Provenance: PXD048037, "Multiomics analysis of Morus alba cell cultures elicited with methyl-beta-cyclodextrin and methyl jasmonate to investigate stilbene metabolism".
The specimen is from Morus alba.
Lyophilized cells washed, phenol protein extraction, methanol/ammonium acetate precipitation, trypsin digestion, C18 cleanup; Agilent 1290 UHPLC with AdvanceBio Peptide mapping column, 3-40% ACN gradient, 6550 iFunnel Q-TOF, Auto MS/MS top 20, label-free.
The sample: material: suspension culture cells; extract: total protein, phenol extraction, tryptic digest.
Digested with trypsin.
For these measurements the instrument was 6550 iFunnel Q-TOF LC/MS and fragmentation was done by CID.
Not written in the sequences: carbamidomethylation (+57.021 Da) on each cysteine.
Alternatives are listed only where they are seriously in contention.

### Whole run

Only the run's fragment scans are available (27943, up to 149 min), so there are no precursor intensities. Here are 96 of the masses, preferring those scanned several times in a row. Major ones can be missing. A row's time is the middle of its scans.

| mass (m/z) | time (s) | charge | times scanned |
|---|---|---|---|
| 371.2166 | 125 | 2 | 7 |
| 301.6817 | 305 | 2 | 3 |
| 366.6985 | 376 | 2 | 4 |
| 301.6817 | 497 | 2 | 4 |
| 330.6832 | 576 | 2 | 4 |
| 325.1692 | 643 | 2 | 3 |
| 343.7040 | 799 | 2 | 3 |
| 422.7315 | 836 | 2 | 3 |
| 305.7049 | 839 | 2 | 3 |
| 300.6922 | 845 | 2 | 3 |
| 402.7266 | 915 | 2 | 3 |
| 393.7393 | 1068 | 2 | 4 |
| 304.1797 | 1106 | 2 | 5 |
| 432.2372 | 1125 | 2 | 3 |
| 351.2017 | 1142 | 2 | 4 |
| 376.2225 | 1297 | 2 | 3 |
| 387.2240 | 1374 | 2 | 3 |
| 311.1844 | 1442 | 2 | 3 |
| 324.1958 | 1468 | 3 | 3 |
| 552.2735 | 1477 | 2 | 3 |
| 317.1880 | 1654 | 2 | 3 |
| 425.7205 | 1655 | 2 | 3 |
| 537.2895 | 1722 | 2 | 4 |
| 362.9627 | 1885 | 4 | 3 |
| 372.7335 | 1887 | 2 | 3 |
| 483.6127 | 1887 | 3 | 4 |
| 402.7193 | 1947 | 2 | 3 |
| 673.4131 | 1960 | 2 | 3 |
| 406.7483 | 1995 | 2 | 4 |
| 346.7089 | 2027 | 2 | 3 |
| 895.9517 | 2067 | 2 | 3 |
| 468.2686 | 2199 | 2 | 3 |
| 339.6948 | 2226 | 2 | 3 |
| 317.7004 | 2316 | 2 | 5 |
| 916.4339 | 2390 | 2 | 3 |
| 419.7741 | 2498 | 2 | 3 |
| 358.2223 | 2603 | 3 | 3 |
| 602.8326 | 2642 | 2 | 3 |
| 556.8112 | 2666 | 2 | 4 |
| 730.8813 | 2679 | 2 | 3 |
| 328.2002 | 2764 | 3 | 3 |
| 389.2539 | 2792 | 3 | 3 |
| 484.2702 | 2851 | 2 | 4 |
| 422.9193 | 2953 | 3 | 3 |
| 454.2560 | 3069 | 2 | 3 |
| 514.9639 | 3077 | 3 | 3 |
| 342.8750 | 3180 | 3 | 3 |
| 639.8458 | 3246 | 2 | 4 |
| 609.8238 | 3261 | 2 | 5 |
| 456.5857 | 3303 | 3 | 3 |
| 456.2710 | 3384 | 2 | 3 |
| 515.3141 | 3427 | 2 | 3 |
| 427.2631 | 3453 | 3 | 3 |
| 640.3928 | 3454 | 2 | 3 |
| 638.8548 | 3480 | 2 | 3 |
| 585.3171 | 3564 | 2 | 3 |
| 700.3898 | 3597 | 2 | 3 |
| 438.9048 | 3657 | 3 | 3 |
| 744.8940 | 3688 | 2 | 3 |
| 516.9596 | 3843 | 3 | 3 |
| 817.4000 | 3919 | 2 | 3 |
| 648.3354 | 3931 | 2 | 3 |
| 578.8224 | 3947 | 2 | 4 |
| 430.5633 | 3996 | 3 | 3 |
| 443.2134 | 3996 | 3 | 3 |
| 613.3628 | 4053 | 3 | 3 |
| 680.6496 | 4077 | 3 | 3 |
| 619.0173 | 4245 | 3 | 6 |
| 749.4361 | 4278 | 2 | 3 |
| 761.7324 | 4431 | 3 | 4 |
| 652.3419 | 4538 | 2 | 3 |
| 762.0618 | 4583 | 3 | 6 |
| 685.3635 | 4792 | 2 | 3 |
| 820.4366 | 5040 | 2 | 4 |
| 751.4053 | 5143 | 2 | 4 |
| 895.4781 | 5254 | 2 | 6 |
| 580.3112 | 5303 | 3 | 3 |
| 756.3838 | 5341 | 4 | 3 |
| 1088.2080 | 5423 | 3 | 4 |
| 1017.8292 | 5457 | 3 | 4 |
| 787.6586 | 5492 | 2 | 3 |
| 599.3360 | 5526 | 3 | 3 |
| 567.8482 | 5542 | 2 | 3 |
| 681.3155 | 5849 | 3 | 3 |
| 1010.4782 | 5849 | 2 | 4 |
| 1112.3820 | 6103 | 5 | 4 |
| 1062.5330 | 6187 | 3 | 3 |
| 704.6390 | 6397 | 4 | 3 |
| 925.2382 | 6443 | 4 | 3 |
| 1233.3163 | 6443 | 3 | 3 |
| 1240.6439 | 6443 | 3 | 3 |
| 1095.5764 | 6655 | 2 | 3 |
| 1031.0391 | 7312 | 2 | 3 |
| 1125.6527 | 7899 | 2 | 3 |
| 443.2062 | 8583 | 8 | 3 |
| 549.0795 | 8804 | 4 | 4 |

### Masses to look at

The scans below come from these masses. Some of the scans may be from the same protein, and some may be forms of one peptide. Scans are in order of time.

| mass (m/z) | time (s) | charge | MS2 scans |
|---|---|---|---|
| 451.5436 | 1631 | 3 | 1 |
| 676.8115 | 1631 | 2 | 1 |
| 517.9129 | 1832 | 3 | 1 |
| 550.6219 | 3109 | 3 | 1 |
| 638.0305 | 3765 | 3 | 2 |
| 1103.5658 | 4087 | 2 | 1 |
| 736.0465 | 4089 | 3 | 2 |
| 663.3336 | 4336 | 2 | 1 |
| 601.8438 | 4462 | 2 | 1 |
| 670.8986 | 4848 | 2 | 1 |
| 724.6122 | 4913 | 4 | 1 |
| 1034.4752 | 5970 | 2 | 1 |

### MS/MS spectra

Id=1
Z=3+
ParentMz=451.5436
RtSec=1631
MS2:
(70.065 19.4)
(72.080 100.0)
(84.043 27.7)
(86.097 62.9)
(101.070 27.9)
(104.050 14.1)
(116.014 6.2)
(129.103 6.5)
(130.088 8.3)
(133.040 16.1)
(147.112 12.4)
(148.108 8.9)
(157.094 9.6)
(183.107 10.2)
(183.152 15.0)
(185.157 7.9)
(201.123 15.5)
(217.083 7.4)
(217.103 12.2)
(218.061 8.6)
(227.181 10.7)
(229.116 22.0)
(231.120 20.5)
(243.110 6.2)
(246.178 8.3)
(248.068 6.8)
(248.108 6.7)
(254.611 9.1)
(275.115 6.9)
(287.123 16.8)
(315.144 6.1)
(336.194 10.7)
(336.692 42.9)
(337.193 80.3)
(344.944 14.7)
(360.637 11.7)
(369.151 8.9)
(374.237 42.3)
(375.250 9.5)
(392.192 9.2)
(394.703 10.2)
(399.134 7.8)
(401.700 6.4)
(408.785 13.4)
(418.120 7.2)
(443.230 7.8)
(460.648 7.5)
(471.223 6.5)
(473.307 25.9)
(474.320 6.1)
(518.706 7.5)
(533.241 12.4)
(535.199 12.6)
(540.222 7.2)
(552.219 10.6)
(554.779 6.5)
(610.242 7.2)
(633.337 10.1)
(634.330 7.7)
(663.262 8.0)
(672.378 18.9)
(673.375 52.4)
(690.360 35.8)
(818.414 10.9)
Peak labels: 147.11 y1, 246.18 y2, 374.24 y4, 473.31 y5, 633.34 y6, 690.36 y7, 818.41 y8, 533.24 y10^2, 157.09 b2, 535.20 b5, 663.26 b6, 130.09 y1-NH3, 129.10 a2, 72.08 immonium V, 84.04 immonium Q-NH3, 101.07 immonium Q, 104.05 immonium M
ID: VGMSCQGCVGAVK
Match confidence: 99%

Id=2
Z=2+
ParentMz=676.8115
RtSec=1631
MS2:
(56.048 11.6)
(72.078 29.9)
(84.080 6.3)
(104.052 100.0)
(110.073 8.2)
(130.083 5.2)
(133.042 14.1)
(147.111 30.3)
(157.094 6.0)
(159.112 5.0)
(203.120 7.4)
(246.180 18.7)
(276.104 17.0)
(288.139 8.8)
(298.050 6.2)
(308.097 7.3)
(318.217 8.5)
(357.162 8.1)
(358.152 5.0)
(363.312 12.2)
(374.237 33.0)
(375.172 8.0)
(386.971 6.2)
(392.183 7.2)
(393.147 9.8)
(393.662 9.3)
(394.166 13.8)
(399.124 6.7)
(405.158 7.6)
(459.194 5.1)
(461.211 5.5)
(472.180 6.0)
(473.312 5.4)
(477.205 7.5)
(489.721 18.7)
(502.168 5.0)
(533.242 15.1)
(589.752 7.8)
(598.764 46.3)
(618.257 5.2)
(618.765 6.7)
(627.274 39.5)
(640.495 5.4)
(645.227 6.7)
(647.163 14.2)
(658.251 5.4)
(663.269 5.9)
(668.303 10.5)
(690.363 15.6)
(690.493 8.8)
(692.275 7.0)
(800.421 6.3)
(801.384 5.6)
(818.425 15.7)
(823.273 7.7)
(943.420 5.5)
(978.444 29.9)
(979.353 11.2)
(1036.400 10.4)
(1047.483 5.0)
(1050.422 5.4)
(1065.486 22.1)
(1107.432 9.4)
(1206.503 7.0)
The same neutral mass as scan 1, in a different charge state and at about the same time. The peaks in common include scan 1's b6, y1, y2, y4, y5, y7, y8 and y10^2.
Peak labels: 147.11 y1, 246.18 y2, 374.24 y4, 473.31 y5, 690.36 y7, 818.43 y8, 978.44 y9, 489.72 y9^2, 1065.49 y10, 533.24 y10^2, 598.76 y11^2, 627.27 y12^2, 157.09 b2, 288.14 b3, 375.17 b4, 663.27 b6, 1036.40 b10, 1107.43 b11, 1206.50 b12, 801.38 y8-NH3, 1047.48 y10-H2O, 589.75 y11-H2O^2, 618.77 y12-NH3^2, 357.16 b4-H2O, 668.30 precursor-NH3^2, 72.08 immonium V, 84.08 immonium K-NH3, 104.05 immonium M, 133.04 immonium C(cam)
ID: VGMSCQGCVGAVK
Match confidence: 99%

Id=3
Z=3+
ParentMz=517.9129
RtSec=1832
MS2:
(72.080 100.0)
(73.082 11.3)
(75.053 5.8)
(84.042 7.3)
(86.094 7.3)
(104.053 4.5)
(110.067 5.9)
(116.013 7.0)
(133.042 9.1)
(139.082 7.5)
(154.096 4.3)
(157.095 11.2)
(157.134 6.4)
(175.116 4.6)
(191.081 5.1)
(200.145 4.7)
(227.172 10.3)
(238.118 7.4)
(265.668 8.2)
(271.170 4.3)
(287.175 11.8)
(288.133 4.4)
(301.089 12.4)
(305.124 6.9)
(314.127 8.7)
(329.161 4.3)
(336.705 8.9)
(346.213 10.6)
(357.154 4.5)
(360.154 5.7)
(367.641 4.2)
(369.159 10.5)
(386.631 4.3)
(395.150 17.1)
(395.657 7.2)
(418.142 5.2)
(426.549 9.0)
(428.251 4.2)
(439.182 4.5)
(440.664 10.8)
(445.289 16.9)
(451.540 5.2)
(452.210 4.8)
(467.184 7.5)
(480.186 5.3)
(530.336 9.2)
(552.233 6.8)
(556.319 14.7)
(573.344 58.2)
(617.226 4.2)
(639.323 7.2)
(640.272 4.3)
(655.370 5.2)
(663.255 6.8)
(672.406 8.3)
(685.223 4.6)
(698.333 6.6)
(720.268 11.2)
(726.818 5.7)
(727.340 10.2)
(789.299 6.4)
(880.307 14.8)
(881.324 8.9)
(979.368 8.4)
Against scan 1, the neutral mass is about 199.11 Da heavier. The peaks in common include that scan's b2 and b6. Shifted by that mass: scan 1's y1 to 346.21 (y2 here), y2 to 445.29 (y3 here), y4 to 573.34 (y5 here), y5 to 672.41 (y6 here).
Peak labels: 175.12 y1, 346.21 y2, 445.29 y3, 573.34 y5, 287.18 y5^2, 672.41 y6, 336.71 y6^2, 726.82 y13^2, 157.10 b2, 288.13 b3, 663.26 b6, 720.27 b7, 880.31 b8, 979.37 b9, 428.25 y3-NH3, 556.32 y5-NH3, 655.37 y6-NH3, 139.08 b2-H2O, 357.15 b4-H2O, 271.17 internal-VK[Carbamyl], 72.08 immonium V, 84.04 immonium Q-NH3, 104.05 immonium M, 133.04 immonium C(cam), 73.08 immonium V iso1
ID: VGMSCQGCVGAVK[Carbamyl]R
Match confidence: 90%

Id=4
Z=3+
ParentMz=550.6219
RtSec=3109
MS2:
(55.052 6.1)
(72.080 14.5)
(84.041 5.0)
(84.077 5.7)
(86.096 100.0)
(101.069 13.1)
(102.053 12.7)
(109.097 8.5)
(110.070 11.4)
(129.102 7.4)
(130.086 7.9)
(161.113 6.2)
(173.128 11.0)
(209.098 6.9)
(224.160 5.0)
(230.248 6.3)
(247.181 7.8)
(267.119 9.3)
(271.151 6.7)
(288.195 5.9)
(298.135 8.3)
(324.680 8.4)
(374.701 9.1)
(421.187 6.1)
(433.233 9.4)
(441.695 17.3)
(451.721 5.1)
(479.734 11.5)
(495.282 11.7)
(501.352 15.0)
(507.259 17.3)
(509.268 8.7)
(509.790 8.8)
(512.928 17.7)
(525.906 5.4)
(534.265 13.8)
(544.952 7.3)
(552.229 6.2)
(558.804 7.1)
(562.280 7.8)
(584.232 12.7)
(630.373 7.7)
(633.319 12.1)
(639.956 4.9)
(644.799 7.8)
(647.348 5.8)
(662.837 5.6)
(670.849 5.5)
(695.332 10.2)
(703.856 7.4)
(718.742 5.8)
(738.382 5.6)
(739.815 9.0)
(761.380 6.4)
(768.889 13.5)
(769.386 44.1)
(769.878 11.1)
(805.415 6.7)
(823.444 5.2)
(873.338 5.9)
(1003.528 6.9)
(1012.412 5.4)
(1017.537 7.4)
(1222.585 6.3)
Peak labels: 433.23 y4, 562.28 y5, 633.32 y6, 761.38 y7, 558.80 y10^2, 662.84 y12^2, 768.89 y14^2, 512.93 y14^3, 534.27 b5, 647.35 b6, 1017.54 b9, 509.27 b9^2, 129.10 y1-H2O, 130.09 y1-NH3, 544.95 precursor-NH3^3, 86.10 immonium L/I, 101.07 immonium Q, 110.07 immonium H
ID: IPDAHLLEQAEQSAK
Match confidence: 99%

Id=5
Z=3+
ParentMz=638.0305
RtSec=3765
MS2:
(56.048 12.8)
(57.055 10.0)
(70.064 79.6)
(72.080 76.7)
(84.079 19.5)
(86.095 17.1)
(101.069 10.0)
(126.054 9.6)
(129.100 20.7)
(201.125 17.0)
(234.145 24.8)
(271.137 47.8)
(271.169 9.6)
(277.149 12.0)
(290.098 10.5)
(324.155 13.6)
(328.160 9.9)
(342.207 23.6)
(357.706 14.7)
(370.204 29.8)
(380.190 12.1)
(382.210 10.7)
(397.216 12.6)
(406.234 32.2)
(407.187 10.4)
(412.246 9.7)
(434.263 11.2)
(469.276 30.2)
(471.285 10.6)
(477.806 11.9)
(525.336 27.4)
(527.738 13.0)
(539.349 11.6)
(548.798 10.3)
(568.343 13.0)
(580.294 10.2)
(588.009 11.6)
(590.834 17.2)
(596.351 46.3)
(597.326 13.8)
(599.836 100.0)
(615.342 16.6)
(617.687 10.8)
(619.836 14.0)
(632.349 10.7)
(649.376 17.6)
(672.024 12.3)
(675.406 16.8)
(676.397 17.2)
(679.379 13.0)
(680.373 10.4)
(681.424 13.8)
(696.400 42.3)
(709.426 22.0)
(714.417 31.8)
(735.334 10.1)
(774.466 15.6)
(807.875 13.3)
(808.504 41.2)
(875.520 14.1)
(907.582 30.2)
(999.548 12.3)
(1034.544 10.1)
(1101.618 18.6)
Peak labels: 234.15 y2, 434.26 y4, 675.41 y6, 774.47 y7, 875.52 y8, 1101.62 y10, 599.84 y11^2, 649.38 y12^2, 201.13 b2, 471.29 b4, 615.34 b6, 714.42 b7, 357.71 b7^2, 406.23 b8^2, 590.83 y11-H2O^2, 597.33 b6-H2O, 696.40 b7-H2O, 632.35 precursor-NH3^3, 324.16 internal-PPE, 70.06 immonium P, 72.08 immonium V, 86.10 immonium L/I, 101.07 immonium Q
ID: VTVK[Carbamyl]GSVPPETVLQTVSK
Match confidence: 75%

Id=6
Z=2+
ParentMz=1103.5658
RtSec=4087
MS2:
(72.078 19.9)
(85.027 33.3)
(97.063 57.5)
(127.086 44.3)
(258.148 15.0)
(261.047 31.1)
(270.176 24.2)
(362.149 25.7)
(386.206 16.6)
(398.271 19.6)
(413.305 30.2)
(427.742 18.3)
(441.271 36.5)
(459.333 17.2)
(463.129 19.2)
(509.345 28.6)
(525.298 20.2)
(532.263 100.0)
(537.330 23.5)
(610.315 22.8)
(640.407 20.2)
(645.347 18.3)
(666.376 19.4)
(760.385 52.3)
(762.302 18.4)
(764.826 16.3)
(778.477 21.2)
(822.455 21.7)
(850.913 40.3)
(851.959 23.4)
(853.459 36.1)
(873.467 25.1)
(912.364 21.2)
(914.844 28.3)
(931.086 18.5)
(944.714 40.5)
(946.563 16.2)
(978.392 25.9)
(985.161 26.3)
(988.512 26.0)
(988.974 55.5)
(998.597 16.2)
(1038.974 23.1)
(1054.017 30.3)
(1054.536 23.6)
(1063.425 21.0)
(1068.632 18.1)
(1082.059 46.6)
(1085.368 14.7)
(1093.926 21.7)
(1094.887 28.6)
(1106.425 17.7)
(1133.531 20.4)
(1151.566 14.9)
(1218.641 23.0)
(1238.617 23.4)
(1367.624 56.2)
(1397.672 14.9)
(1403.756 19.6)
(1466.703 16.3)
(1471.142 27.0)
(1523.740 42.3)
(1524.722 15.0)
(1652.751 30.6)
Peak labels: 532.26 y4, 645.35 y5, 760.39 y6, 873.47 y7, 988.51 y8, 1151.57 y9, 1367.62 y11, 1466.70 y12, 1523.74 y13, 1652.75 y14, 1054.02 y18^2, 270.18 b3, 1218.64 b11, 258.15 y2-NH3, 386.21 y3-NH3, 1133.53 y9-H2O, 988.97 y17-NH3^2, 537.33 b5-NH3, 666.38 b6-NH3, 72.08 immonium V
ID: VLGK[Carbamyl]LEGVESYDIDIEQQK
Match confidence: 90%

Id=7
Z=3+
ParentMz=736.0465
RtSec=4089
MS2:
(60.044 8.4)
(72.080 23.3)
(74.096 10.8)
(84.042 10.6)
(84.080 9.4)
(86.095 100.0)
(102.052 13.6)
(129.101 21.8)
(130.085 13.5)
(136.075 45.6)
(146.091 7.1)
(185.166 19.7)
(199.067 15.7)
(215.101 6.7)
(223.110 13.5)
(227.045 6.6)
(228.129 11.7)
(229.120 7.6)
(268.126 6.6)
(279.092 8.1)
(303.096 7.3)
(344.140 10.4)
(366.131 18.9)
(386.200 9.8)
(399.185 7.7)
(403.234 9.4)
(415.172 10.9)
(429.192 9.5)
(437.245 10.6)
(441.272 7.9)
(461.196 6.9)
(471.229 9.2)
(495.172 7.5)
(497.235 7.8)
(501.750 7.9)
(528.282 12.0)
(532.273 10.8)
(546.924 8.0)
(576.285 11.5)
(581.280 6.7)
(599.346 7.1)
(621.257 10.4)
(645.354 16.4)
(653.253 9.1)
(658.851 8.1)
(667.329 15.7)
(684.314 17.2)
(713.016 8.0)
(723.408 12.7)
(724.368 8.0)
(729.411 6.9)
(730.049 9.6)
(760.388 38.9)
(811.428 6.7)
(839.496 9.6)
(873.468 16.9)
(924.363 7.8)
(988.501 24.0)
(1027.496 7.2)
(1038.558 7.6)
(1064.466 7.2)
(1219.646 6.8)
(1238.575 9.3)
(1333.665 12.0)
The same neutral mass as scan 6, in a different charge state and at about the same time. Recurring here: that scan's y4, y5, y6, y7 and y8.
Peak labels: 403.23 y3, 532.27 y4, 645.35 y5, 760.39 y6, 873.47 y7, 437.25 y7^2, 988.50 y8, 576.29 y9^2, 1238.58 y10, 684.31 y11^2, 839.50 b8, 528.28 b10^2, 1333.67 b12, 667.33 b12^2, 129.10 y1-H2O, 130.09 y1-NH3, 386.20 y3-NH3, 723.41 b7-NH3, 1038.56 b10-NH3, 185.17 a2, 730.05 precursor-H2O^3, 229.12 internal-VE, 366.13 internal-SYD, 495.17 internal-ESYD, 60.04 immonium S, 72.08 immonium V, 84.08 immonium K-NH3, 86.10 immonium L/I, 136.08 immonium Y
ID: VLGK[Carbamyl]LEGVESYDIDIEQQK
Match confidence: 60%
Close rivals: [Carbamyl]-VLGKLEGVESYDIDIEQQK, probability 25%

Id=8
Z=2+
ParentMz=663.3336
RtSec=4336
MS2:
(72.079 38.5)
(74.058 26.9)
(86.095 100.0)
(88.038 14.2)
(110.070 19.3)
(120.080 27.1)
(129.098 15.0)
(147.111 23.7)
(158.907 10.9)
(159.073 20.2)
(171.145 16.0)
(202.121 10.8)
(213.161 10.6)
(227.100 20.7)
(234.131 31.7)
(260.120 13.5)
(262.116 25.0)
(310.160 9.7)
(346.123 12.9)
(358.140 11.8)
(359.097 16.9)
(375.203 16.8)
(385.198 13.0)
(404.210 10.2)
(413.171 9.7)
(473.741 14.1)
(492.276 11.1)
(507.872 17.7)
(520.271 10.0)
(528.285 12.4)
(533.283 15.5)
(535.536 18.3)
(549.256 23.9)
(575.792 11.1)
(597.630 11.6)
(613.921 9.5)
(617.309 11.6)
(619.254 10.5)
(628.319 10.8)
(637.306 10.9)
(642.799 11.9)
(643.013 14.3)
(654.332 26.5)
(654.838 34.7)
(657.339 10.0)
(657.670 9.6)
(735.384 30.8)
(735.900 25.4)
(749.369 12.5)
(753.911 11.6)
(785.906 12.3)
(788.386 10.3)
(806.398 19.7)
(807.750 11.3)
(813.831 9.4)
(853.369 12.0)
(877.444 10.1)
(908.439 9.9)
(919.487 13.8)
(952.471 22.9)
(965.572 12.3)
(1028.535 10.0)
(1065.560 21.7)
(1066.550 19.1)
Peak labels: 147.11 y1, 549.26 y4, 749.37 y6, 806.40 y7, 919.49 y8, 1066.55 y9, 159.07 b2, 260.12 b3, 520.27 b5, 788.39 y7-H2O, 575.79 y10-NH3^2, 74.06 a1, 492.28 a5, 654.33 precursor-H2O^2, 654.84 precursor-NH3^2, 86.10 immonium L/I, 120.08 immonium F
ID: TGTFLGSLWESK
Match confidence: 90%

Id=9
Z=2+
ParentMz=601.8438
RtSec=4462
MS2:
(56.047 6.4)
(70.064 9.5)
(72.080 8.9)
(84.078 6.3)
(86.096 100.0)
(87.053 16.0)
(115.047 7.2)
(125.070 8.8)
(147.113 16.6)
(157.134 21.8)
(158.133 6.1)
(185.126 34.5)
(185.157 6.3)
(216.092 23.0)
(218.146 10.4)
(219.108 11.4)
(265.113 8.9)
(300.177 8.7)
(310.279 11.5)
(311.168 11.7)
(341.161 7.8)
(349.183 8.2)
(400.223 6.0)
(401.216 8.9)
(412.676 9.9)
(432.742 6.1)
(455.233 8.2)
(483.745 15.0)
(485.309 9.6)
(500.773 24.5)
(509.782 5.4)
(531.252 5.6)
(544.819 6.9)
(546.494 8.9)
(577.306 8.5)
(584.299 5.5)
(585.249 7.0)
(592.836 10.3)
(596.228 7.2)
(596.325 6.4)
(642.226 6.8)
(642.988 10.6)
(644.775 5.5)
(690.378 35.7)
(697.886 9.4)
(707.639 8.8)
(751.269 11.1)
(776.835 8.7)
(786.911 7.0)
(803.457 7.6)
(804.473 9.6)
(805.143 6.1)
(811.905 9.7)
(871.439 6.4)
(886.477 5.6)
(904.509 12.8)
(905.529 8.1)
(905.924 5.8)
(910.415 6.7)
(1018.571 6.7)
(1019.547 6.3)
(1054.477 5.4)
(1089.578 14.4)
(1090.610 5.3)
Peak labels: 147.11 y1, 218.15 y2, 349.18 y3, 577.31 y5, 690.38 y6, 803.46 y7, 904.51 y8, 1018.57 y9, 509.78 y9^2, 1089.58 y10, 185.13 b2, 400.22 b4, 500.77 y9-H2O^2, 157.13 a2, 592.84 precursor-H2O^2, 86.10 immonium L/I, 87.05 immonium N
ID: IANTILDLMAK
Match confidence: 99%

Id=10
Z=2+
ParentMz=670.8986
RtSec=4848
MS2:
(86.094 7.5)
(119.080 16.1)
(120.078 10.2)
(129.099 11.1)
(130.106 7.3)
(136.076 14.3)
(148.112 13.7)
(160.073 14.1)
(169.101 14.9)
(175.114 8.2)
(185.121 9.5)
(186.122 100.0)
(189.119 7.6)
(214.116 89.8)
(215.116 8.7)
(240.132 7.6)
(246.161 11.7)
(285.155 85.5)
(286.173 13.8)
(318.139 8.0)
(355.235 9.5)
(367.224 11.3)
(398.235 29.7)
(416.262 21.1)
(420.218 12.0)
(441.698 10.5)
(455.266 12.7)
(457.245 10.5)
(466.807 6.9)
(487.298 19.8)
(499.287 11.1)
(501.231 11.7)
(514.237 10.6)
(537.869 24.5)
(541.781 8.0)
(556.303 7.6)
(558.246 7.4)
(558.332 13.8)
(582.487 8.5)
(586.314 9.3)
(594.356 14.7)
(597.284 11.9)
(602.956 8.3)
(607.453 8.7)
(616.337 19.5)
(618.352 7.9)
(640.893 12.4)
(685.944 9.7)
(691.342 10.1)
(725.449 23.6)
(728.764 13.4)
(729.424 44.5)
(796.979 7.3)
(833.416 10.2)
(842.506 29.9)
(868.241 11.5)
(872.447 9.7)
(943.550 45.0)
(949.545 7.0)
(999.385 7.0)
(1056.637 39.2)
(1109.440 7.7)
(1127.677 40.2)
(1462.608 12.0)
Peak labels: 416.26 y4, 487.30 y5, 616.34 y6, 729.42 y7, 842.51 y8, 943.55 y9, 1056.64 y10, 1127.68 y11, 214.12 b2, 285.16 b3, 398.24 b4, 499.29 b5, 725.45 b7, 594.36 b6-H2O, 186.12 a2, 286.17 internal-AIT, 86.09 immonium L/I
ID: NVAITLLEAGLAR
Match confidence: 99%

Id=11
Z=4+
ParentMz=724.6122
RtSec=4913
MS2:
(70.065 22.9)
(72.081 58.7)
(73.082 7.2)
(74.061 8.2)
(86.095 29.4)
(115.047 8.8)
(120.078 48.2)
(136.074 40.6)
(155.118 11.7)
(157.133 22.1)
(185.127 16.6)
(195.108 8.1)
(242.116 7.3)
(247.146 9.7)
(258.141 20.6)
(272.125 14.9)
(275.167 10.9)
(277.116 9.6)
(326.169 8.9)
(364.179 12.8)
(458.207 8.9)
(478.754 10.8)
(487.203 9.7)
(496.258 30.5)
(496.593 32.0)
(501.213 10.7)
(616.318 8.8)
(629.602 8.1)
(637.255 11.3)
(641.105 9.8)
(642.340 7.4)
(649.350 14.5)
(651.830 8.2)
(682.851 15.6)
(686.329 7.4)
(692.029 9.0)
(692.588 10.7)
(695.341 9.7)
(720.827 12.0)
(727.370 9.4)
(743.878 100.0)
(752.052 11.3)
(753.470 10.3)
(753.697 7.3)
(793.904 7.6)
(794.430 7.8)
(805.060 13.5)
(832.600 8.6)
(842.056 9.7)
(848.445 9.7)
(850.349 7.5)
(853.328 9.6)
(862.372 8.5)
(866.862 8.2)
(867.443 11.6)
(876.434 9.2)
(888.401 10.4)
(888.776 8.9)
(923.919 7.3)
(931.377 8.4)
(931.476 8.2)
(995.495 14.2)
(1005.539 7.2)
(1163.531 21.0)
Peak labels: 74.06 y1^2, 275.17 y2, 616.32 y10^2, 651.83 y11^2, 695.34 y12^2, 743.88 y13^2, 496.26 y13^3, 931.48 y16^2, 995.50 y18^2, 752.05 y20^3, 185.13 b2, 1163.53 b11, 258.14 y2-NH3, 157.13 a2, 277.12 internal-EF, 637.26 internal-PSAEDH, 70.07 immonium P, 72.08 immonium V, 86.10 immonium L/I, 120.08 immonium F, 136.07 immonium Y, 496.59 y13^3 iso1
ID: ALGWDVTYGAEFVPSAEDHYTVIVQK
Match confidence: 90%

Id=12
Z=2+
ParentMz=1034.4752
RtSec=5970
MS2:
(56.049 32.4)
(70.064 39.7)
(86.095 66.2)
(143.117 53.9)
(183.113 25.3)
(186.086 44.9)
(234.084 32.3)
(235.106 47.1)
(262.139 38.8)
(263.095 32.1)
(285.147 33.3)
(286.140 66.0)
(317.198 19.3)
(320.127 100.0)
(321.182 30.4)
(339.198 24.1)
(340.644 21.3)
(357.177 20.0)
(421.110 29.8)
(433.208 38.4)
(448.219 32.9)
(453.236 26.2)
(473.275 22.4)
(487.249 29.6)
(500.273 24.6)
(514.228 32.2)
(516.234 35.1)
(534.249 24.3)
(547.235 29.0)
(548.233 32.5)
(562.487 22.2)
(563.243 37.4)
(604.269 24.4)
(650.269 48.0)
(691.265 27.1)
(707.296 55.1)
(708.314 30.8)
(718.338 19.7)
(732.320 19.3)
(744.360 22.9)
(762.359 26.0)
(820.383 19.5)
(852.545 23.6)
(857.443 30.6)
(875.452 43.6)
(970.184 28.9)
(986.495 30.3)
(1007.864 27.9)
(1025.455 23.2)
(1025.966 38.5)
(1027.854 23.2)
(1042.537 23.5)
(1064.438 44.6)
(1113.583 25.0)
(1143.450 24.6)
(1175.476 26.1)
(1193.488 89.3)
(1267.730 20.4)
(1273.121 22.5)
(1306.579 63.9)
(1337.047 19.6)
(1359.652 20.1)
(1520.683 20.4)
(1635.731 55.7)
Peak labels: 262.14 y2, 448.22 y3, 563.24 y4, 650.27 y5, 707.30 y6, 820.38 y7, 1064.44 y9, 1193.49 y10, 1306.58 y11, 1520.68 y13, 1635.73 y14, 320.13 b3, 433.21 b4, 548.23 b5, 762.36 b7, 875.45 b8, 1175.48 y10-H2O, 744.36 b7-H2O, 857.44 b8-H2O, 986.50 b9-H2O, 235.11 a2, 1025.46 precursor-H2O^2, 1025.97 precursor-NH3^2, 286.14 internal-GID, 86.10 immonium L/I
ID: DFGIDTLIEEDLGSDWDK
Match confidence: 99%

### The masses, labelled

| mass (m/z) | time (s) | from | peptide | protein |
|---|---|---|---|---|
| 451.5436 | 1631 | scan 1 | VGMSCQGCVGAVK | Copper transport protein ATOX1 (W9QGD7) |
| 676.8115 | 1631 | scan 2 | VGMSCQGCVGAVK | Copper transport protein ATOX1 (W9QGD7) |
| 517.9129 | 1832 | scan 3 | VGMSCQGCVGAVK[Carbamyl]R | Copper transport protein ATOX1 (W9QGD7) |
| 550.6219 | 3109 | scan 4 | IPDAHLLEQAEQSAK | Ribonuclease (W9RKR0) |
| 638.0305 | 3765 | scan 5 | VTVK[Carbamyl]GSVPPETVLQTVSK (uncertain) | Copper transport protein ATOX1 (W9QGD7), if the peptide is right |
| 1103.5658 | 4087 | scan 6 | VLGK[Carbamyl]LEGVESYDIDIEQQK | Copper transport protein ATOX1 (W9QGD7) |
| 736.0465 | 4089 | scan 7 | VLGK[Carbamyl]LEGVESYDIDIEQQK (site uncertain) | Copper transport protein ATOX1 (W9QGD7) |
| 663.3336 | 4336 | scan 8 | TGTFLGSLWESK | Ribonuclease (W9RKR0) |
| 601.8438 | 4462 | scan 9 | IANTILDLMAK | Protein SRG1 (W9QY27) |
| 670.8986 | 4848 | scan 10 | NVAITLLEAGLAR | Ribonuclease (W9RKR0) |
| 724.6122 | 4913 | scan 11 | ALGWDVTYGAEFVPSAEDHYTVIVQK | Patellin-3 (W9RNQ0) |
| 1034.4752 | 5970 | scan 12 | DFGIDTLIEEDLGSDWDK | Patellin-3 (W9RNQ0) |

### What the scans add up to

- Scans 1, 2, 3, 6 and 7: 3 peptides of Copper transport protein ATOX1 (L484_018316, W9QGD7, Morus notabilis). These scans cover residues 9-41 of its 106 residues. Scan 5 may belong here too.
- Scans 4, 8 and 10: 3 peptides of Ribonuclease (L484_011603, W9RKR0, Morus notabilis). These scans cover residues 652-663, 665-677 and 687-701 of its 986 residues.
- Scans 11 and 12: 2 peptides of Patellin-3 (L484_008304, W9RNQ0, Morus notabilis). These scans cover residues 340-357 and 561-586 of its 635 residues.